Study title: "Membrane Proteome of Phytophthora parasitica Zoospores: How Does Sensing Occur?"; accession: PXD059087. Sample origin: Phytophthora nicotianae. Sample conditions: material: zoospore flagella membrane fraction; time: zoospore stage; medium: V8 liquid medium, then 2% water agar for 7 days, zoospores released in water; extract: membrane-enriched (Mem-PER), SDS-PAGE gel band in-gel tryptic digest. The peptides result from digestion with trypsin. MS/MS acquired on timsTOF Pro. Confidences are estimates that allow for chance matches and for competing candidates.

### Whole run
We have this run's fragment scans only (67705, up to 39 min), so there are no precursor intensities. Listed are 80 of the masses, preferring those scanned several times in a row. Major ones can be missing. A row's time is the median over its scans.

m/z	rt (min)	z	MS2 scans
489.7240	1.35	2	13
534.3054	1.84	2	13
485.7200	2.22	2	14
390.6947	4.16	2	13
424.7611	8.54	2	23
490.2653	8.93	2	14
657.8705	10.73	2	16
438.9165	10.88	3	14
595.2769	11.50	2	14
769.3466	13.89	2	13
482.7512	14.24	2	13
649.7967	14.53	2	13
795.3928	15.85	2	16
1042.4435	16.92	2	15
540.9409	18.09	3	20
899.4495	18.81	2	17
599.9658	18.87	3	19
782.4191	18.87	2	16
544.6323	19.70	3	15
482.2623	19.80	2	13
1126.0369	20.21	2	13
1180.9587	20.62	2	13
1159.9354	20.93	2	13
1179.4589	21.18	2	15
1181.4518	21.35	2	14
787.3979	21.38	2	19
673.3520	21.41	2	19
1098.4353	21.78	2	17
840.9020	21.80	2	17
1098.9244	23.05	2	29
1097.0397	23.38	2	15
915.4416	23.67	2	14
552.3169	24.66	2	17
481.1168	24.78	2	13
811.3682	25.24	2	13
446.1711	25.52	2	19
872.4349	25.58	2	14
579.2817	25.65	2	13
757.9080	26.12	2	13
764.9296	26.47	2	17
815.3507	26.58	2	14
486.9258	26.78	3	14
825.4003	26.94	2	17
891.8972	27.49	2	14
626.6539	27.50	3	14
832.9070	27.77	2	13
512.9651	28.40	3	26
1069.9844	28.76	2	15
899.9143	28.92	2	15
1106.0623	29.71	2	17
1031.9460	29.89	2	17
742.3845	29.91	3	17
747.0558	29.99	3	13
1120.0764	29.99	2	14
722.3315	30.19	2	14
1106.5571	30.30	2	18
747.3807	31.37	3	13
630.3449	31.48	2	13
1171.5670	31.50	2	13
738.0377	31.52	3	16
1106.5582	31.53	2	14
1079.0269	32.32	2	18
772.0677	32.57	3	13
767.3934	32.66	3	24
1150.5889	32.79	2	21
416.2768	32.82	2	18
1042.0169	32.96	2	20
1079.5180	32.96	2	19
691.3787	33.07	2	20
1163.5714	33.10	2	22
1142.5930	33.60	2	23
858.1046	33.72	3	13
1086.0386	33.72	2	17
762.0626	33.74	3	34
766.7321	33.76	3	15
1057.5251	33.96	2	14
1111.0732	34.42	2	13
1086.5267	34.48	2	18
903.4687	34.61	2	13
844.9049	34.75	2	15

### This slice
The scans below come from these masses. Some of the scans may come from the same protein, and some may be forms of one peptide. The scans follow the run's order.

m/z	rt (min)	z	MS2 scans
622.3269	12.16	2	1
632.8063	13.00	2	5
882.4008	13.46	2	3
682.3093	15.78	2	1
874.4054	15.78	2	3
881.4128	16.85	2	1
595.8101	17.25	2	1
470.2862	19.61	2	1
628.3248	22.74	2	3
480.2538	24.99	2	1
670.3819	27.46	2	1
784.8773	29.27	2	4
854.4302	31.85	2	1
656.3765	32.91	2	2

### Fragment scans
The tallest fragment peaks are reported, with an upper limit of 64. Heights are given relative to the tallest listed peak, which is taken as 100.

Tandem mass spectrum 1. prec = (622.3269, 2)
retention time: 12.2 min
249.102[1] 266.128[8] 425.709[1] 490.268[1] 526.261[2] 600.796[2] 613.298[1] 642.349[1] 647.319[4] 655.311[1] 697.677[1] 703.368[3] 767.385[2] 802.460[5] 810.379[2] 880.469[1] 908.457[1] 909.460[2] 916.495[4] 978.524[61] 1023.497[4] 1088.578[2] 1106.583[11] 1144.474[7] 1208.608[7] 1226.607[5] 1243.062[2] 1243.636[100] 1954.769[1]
Plausible peptides:
* HQPLLESTYR [0.90]
Protein: DUF647 domain-containing protein (L915_19438, W2FUQ6)
Assigned peaks: 266.128 = b2+ | 526.261 = y4+ | 978.524 = y8+ | 1088.578 = y9-H2O+ | 1106.583 = y9+ | 1243.636 = prec+

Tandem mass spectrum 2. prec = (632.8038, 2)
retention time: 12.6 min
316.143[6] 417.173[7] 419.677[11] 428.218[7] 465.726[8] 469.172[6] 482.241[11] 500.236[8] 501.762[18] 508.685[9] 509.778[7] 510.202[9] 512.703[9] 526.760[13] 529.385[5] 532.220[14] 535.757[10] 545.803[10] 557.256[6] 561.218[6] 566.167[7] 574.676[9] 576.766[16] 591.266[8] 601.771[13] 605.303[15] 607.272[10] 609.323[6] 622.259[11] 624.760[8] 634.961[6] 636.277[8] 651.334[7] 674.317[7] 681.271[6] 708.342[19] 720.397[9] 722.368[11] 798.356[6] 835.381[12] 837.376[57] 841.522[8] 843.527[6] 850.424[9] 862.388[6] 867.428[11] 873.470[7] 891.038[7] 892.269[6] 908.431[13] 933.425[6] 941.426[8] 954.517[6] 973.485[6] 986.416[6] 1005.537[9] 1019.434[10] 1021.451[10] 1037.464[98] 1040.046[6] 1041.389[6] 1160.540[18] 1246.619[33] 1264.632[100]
Plausible peptides:
* NIEAEGNNTFR [0.90]
Protein: Dipeptidyl peptidase 8 (AM587_10016058, A0A0W8C9Q6)
Assigned peaks: 428.218 = b4+ | 557.256 = b5+ | 708.342 = y6+ | 837.376 = y7+ | 908.431 = y8+ | 1019.434 = y9-H2O+ | 1037.464 = y9+

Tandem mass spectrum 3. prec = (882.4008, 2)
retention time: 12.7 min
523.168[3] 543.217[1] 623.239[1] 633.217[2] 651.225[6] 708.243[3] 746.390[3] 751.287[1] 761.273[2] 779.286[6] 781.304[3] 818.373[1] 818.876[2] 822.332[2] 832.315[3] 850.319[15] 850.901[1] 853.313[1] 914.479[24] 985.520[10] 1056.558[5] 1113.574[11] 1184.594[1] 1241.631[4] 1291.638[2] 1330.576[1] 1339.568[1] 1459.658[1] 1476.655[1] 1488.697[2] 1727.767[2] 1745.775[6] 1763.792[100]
Plausible peptides:
* GAM(ox)C(cam)SGAGAAPAGTAC(cam)PLK [0.99]
Protein: Uncharacterized protein (L916_14583, W2IH92)
Assigned peaks: 523.168 = b5+ | 633.217 = b7-H2O+ | 651.225 = b7+ | 708.243 = b8+ | 746.390 = y7+ | 751.287 = a9+ | 761.273 = b9-H2O+ | 779.286 = b9+ | 818.373 = y17++ | 818.876 = y17++ iso1 | 832.315 = b10-H2O+ | 850.319 = b10+ | 914.479 = y9+ | 985.520 = y10+ | 1056.558 = y11+ | 1113.574 = y12+ | 1184.594 = y13+ | 1241.631 = y14+ | 1488.697 = y16+ | 1763.792 = prec+

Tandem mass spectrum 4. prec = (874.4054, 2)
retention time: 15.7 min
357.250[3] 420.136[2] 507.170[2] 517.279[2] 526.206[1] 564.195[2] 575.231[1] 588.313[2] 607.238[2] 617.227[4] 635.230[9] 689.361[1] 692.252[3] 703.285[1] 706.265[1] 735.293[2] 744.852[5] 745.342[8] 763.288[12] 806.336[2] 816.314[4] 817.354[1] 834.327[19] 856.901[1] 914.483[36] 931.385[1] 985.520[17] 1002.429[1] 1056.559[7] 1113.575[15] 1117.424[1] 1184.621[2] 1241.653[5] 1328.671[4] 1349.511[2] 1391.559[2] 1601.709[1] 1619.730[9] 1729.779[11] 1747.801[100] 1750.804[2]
Compared with scan 3, the neutral mass is about 15.99 Da lighter. The peaks in common include scan 3's y9+, y10+, y11+, y12+ and y14+. Moved by the same mass: that scan's b5+ to 507.170, b7+ to 635.230, b8+ to 692.252, b9+ to 763.288, b10+ to 834.327.
Plausible peptides:
* GAMC(cam)SGAGAAPAGTAC(cam)PLK [0.99]
Protein: Uncharacterized protein (L916_14583, W2IH92)
Assigned peaks: 357.250 = y3+ | 420.136 = b4+ | 507.170 = b5+ | 517.279 = y4+ | 564.195 = b6+ | 588.313 = y5+ | 607.238 = a7+ | 617.227 = b7-H2O+ | 635.230 = b7+ | 689.361 = y6+ | 692.252 = b8+ | 735.293 = a9+ | 744.852 = y16++ | 763.288 = b9+ | 806.336 = a10+ | 816.314 = b10-H2O+ | 834.327 = b10+ | 914.483 = y9+ | 931.385 = b11+ | 985.520 = y10+ | 1002.429 = b12+ | 1056.559 = y11+ | 1113.575 = y12+ | 1184.621 = y13+ | 1241.653 = y14+ | 1328.671 = y15+ | 1391.559 = b16+ | 1601.709 = b18+ | 1619.730 = y17+ | 1747.801 = prec+

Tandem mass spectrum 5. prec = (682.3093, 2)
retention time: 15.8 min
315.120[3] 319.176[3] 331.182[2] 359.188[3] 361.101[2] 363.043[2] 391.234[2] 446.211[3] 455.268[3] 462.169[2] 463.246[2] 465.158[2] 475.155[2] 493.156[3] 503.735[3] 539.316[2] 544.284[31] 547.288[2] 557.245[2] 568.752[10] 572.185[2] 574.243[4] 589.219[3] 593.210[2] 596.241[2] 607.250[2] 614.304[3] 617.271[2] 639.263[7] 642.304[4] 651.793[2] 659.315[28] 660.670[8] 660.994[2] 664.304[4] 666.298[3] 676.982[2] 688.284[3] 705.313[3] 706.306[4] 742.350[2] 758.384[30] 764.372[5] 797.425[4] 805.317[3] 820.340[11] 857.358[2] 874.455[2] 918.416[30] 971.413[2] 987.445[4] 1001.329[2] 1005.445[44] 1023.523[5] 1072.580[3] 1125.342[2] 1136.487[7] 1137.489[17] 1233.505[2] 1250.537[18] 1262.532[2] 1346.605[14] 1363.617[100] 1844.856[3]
Plausible peptides:
* INMSC(cam)VDPQSGR [0.99]
Protein: Adhesin protein (AM587_10016383, W2IWR9)
Assigned peaks: 319.176 = y3+ | 331.182 = a3+ | 446.211 = b4+ | 462.169 = internal SC(cam)VD | 493.156 = internal NMSC(cam) | 544.284 = y5+ | 568.752 = y10++ | 589.219 = b5-NH3+ | 659.315 = y6+ | 688.284 = b6-NH3+ | 705.313 = b6+ | 758.384 = y7+ | 820.340 = b7+ | 918.416 = y8+ | 987.445 = y9-H2O+ | 1005.445 = y9+ | 1136.487 = y10+ | 1233.505 = y11-NH3+ | 1250.537 = y11+ | 1363.617 = prec+

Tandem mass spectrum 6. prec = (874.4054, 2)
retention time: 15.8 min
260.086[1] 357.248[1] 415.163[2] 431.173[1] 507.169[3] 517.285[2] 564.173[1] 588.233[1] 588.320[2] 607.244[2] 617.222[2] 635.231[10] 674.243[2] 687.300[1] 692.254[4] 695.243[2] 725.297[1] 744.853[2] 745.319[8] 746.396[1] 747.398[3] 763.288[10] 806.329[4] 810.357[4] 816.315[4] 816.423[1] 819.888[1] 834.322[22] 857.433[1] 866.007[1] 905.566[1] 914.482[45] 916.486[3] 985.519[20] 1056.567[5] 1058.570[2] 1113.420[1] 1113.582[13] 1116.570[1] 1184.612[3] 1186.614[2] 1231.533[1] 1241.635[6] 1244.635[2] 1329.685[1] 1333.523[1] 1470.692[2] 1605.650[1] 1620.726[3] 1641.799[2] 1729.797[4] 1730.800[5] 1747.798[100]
Same precursor as scan 4 and at about the same time. Shared peaks include that scan's y5+, y9+, y10+, y11+, y12+, y13+, y14+ and y16++.
Plausible peptides:
* GAMC(cam)SGAGAAPAGTAC(cam)PLK [0.99]
Protein: Uncharacterized protein (L916_14583, W2IH92)
Assigned peaks: 357.248 = y3+ | 507.169 = b5+ | 517.285 = y4+ | 588.320 = y5+ | 617.222 = b7-H2O+ | 635.231 = b7+ | 674.243 = b8-H2O+ | 692.254 = b8+ | 744.853 = y16++ | 746.396 = y7+ | 763.288 = b9+ | 806.329 = a10+ | 816.315 = b10-H2O+ | 834.322 = b10+ | 914.482 = y9+ | 985.519 = y10+ | 1056.567 = y11+ | 1113.582 = y12+ | 1184.612 = y13+ | 1231.533 = b15+ | 1241.635 = y14+ | 1470.692 = y16-H2O+ | 1747.798 = prec+

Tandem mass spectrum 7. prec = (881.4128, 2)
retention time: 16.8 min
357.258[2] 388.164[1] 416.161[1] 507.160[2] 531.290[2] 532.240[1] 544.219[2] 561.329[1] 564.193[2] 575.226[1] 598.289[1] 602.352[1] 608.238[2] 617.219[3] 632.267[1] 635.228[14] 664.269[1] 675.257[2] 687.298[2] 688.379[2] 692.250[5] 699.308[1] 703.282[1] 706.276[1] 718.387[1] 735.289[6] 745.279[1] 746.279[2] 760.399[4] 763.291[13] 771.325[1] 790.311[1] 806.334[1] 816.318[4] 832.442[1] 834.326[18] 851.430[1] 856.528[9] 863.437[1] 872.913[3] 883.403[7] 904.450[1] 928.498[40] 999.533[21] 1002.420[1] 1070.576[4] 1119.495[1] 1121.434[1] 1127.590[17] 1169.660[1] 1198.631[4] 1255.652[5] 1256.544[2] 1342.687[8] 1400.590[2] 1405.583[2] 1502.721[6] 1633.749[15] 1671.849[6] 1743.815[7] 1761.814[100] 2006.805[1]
Against scan 4, the neutral mass is about 14.01 Da heavier. The peaks in common include scan 4's b6+, b7+, b8+, b9+, b10+ and b12+. Moved by the same mass: scan 4's b16+ to 1405.583, y4+ to 531.290, y9+ to 928.498, y10+ to 999.533, y11+ to 1070.576.
Plausible peptides:
* GAMC(cam)SGAGAAPAGTAC(pam)PLK [0.70]
* something unlisted [0.30]
Protein: Uncharacterized protein (L916_14583, W2IH92), if the peptide is right
Assigned peaks: 531.290 = y4+ | 564.193 = b6+ | 617.219 = b7-H2O+ | 635.228 = b7+ | 692.250 = b8+ | 745.279 = b9-H2O+ | 760.399 = y7+ | 763.291 = b9+ | 806.334 = a10+ | 816.318 = b10-H2O+ | 834.326 = b10+ | 928.498 = y9+ | 999.533 = y10+ | 1002.420 = b12+ | 1070.576 = y11+ | 1127.590 = y12+ | 1198.631 = y13+ | 1255.652 = y14+ | 1342.687 = y15+ | 1405.583 = b16+ | 1502.721 = y16+ | 1633.749 = y17+ | 1761.814 = prec+

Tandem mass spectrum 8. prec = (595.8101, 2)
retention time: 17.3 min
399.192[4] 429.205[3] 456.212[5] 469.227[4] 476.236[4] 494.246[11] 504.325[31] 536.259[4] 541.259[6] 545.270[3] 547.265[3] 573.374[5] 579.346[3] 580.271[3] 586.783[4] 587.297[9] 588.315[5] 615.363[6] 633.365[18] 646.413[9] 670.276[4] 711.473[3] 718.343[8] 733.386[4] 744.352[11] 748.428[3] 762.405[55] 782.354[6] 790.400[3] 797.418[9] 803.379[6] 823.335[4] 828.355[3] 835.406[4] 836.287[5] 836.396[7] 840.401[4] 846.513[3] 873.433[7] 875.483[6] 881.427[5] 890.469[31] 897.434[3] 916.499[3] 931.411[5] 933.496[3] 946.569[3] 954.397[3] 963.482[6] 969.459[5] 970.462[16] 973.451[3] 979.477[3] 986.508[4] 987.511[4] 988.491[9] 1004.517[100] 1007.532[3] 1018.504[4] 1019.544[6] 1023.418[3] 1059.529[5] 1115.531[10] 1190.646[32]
Plausible peptides:
* SVNQEEPIFK [0.99]
Protein: DUF647 domain-containing protein (L915_19438, W2FUQ6)
Assigned peaks: 429.205 = b4+ | 494.246 = y8-NH3++ | 504.325 = y4+ | 587.297 = prec-NH3++ | 615.363 = y5-H2O+ | 633.365 = y5+ | 670.276 = b6-NH3+ | 762.405 = y6+ | 873.433 = y7-NH3+ | 890.469 = y7+ | 897.434 = b8+ | 986.508 = y8-H2O+ | 987.511 = y8-H2O+ iso1 | 1004.517 = y8+

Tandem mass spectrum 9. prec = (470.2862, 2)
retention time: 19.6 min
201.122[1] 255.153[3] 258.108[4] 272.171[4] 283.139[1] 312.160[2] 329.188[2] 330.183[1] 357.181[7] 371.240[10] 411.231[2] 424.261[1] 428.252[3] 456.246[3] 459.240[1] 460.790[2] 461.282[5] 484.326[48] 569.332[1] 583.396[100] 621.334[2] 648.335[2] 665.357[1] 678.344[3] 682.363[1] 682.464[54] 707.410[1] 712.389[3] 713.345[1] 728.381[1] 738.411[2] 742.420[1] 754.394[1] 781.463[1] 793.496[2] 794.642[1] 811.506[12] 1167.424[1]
Plausible peptides:
* GAEVVIVPR [0.99]
Protein: Adhesin protein (AM587_10016383, W2IWR9)
Assigned peaks: 258.108 = b3+ | 272.171 = y2+ | 357.181 = b4+ | 371.240 = y3+ | 428.252 = a5+ | 456.246 = b5+ | 461.282 = prec-H2O++ | 484.326 = y4+ | 569.332 = b6+ | 583.396 = y5+ | 682.464 = y6+ | 793.496 = y7-H2O+ | 811.506 = y7+

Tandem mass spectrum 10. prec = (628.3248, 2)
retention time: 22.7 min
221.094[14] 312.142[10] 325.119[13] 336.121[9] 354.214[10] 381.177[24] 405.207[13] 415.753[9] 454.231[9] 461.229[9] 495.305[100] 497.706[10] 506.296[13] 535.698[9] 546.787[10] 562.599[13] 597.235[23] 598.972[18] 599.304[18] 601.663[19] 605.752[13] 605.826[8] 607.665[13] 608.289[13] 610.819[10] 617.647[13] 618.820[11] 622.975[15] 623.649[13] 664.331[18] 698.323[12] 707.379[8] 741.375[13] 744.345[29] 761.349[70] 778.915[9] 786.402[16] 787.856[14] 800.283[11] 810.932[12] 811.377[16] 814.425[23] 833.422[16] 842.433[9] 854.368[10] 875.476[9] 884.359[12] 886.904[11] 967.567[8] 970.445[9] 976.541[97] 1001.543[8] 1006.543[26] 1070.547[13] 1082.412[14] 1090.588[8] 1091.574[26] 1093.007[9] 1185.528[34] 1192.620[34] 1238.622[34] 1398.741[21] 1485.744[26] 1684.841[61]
Plausible peptides:
* RLPQPPEGTNF [0.60]
* something unlisted [0.40]
Protein: Adhesin protein (AM587_10016383, W2IWR9), if the peptide is right
Assigned peaks: 381.177 = y3+ | 495.305 = b4+ | 761.349 = y7+ | 875.476 = b8+

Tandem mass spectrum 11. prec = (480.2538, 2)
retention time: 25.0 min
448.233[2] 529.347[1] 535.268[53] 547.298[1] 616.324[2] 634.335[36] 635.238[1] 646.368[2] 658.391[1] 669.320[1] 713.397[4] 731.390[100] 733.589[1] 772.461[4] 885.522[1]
Plausible peptides:
* DLPVSLC(cam)R [0.99]
Protein: Uncharacterized protein (L916_14583, W2IH92)
Assigned peaks: 448.233 = y3+ | 535.268 = y4+ | 616.324 = y5-H2O+ | 634.335 = y5+ | 731.390 = y6+

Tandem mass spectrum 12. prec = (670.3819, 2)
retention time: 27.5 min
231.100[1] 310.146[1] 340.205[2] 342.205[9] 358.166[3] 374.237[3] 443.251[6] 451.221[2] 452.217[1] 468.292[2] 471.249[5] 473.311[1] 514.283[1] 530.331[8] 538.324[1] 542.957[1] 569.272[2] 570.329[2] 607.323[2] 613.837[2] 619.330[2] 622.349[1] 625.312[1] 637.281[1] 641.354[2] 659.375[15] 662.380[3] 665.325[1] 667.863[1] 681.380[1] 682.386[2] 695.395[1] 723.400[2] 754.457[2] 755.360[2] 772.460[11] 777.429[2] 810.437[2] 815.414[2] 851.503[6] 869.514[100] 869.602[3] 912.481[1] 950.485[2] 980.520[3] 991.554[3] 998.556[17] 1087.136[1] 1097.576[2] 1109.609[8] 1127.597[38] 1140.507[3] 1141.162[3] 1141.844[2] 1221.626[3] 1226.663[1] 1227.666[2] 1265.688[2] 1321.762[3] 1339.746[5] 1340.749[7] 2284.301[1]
Plausible peptides:
* LVEEPIEGVNLK [0.99]
Protein: Carboxypeptidase (AM587_10007026, A0A0W8CLL4)
Assigned peaks: 342.205 = b3+ | 374.237 = y3+ | 443.251 = a4+ | 471.249 = b4+ | 473.311 = y4+ | 530.331 = y5+ | 613.837 = y11++ | 659.375 = y6+ | 681.380 = b6+ | 754.457 = y7-H2O+ | 772.460 = y7+ | 810.437 = b7+ | 851.503 = y8-H2O+ | 869.514 = y8+ | 998.556 = y9+ | 1127.597 = y10+ | 1226.663 = y11+ | 1339.746 = prec+ | 1340.749 = prec+ iso1

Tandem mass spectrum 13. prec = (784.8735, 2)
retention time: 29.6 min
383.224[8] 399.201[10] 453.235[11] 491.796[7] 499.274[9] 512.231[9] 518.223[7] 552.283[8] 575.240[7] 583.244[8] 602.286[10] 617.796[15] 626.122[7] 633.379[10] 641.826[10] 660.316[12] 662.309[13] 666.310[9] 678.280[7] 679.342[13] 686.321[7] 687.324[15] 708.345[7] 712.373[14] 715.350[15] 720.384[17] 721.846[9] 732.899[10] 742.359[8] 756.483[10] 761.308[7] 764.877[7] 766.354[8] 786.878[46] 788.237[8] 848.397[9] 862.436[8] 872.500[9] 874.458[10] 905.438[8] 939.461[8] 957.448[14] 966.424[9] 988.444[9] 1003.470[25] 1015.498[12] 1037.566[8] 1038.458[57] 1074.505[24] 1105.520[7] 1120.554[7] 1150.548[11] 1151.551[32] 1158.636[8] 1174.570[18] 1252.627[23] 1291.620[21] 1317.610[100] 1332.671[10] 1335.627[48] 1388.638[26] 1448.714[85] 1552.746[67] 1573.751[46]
Plausible peptides: no reliable match

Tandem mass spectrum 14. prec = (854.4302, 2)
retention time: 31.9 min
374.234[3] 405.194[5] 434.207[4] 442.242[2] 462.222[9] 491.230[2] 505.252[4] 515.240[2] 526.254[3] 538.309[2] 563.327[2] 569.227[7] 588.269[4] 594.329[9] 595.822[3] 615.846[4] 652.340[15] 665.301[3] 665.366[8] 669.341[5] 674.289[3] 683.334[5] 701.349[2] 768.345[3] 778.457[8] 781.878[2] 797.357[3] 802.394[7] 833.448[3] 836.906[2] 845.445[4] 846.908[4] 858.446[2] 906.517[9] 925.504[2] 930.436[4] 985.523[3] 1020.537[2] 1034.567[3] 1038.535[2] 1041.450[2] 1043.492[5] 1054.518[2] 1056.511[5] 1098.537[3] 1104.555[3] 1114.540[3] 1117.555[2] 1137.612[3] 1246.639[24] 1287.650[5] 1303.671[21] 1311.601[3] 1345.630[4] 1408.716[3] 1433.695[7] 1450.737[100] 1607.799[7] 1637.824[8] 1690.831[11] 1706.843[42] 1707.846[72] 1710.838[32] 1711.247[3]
Plausible peptides:
* AWFGPDQQLAGYVQK [0.99]
Protein: Carboxypeptidase (AM587_10007026, A0A0W8CLL4)
Assigned peaks: 405.194 = b3+ | 462.222 = b4+ | 594.329 = y5+ | 652.340 = y12++ | 665.366 = y6+ | 674.289 = b6+ | 778.457 = y7+ | 906.517 = y8+ | 1034.567 = y9+ | 1043.492 = b9+ | 1114.540 = b10+ | 1246.639 = y11+ | 1303.671 = y12+ | 1433.695 = b13+ | 1450.737 = y13+

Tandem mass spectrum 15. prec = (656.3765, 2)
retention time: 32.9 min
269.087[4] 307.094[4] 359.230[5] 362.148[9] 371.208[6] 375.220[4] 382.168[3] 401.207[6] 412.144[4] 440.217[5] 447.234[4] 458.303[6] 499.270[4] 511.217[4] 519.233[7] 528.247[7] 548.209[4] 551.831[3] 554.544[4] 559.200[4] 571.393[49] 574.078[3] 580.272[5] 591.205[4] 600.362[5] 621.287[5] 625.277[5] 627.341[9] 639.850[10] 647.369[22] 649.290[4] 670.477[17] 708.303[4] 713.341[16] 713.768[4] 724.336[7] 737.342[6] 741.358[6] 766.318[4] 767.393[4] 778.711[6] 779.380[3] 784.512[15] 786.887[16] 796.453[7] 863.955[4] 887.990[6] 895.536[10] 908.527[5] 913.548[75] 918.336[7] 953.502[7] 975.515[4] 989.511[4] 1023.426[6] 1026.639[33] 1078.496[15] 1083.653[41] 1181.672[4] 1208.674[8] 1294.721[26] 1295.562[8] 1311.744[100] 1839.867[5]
Plausible peptides:
* NNGIENVLVAIR [0.99]
Protein: Adhesin protein (AM587_10016383, W2IWR9)
Assigned peaks: 269.087 = b3-NH3+ | 382.168 = b4-NH3+ | 458.303 = y4+ | 511.217 = b5-NH3+ | 528.247 = b5+ | 571.393 = y5+ | 647.369 = prec-H2O++ | 724.336 = b7-NH3+ | 741.358 = b7+ | 784.512 = y7+ | 895.536 = y8-H2O+ | 913.548 = y8+ | 953.502 = b9+ | 1026.639 = y9+ | 1083.653 = y10+ | 1311.744 = prec+

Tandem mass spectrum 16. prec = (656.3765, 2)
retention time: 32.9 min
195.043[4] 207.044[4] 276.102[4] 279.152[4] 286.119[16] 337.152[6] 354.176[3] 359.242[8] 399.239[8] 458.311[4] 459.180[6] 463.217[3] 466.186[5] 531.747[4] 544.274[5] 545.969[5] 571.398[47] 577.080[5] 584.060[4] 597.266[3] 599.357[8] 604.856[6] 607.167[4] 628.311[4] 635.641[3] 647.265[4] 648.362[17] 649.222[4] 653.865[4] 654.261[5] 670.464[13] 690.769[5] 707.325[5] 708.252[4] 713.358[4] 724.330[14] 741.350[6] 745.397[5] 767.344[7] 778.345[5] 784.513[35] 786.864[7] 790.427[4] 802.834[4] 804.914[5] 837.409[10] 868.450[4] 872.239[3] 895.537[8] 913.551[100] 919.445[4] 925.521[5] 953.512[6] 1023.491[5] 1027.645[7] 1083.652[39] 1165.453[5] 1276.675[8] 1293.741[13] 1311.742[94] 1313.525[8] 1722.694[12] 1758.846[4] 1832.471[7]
The same precursor as scan 15 and at about the same time. The peaks in common include scan 15's b7+, b9+, y4+, y5+, y7+, y8+ and y10+.
Plausible peptides:
* NNGIENVLVAIR [0.99]
Protein: Adhesin protein (AM587_10016383, W2IWR9)
Assigned peaks: 286.119 = b3+ | 359.242 = y3+ | 458.311 = y4+ | 571.398 = y5+ | 599.357 = y11++ | 670.464 = y6+ | 713.358 = a7+ | 724.330 = b7-NH3+ | 741.350 = b7+ | 784.513 = y7+ | 837.409 = b8-NH3+ | 895.537 = y8-H2O+ | 913.551 = y8+ | 925.521 = a9+ | 953.512 = b9+ | 1083.652 = y10+ | 1311.742 = prec+

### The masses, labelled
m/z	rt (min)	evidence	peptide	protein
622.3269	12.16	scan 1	HQPLLESTYR	DUF647 domain-containing protein (W2FUQ6)
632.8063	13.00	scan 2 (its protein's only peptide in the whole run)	NIEAEGNNTFR	Dipeptidyl peptidase 8 (A0A0W8C9Q6) (rests on one peptide)
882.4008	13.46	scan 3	GAM(ox)C(cam)SGAGAAPAGTAC(cam)PLK	Uncharacterized protein (W2IH92)
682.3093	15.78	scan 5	INMSC(cam)VDPQSGR	Adhesin protein (W2IWR9)
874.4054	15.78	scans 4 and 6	GAMC(cam)SGAGAAPAGTAC(cam)PLK	Uncharacterized protein (W2IH92)
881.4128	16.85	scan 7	GAMC(cam)SGAGAAPAGTAC(pam)PLK (uncertain)	Uncharacterized protein (W2IH92), if the peptide is right
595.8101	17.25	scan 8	SVNQEEPIFK	DUF647 domain-containing protein (W2FUQ6)
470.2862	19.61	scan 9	GAEVVIVPR	Adhesin protein (W2IWR9)
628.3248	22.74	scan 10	RLPQPPEGTNF (uncertain)	Adhesin protein (W2IWR9), if the peptide is right
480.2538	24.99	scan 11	DLPVSLC(cam)R	Uncharacterized protein (W2IH92)
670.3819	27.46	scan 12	LVEEPIEGVNLK	Carboxypeptidase (A0A0W8CLL4)
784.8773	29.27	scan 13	unassigned	-
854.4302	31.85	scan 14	AWFGPDQQLAGYVQK	Carboxypeptidase (A0A0W8CLL4)
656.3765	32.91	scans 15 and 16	NNGIENVLVAIR	Adhesin protein (W2IWR9)

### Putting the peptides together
- Scans 1 and 8: 2 peptides of DUF647 domain-containing protein (L915_19438, W2FUQ6). These scans cover residues 324-333 and 427-436 of its 474 residues.
- Scans 3, 4, 6 and 11: 2 peptides of Uncharacterized protein (L916_14583, W2IH92). These scans cover residues 22-29 and 40-58 of its 429 residues. Scan 7 may belong here too.
- Scans 5, 9, 15 and 16: 3 peptides of Adhesin protein (AM587_10016383, W2IWR9). These scans cover residues 5-13, 88-99 and 114-125 of its 145 residues. Scan 10 may belong here too.
- Scans 12 and 14: 2 peptides of Carboxypeptidase (AM587_10007026, A0A0W8CLL4). These scans cover residues 184-195 and 404-418 of its 546 residues.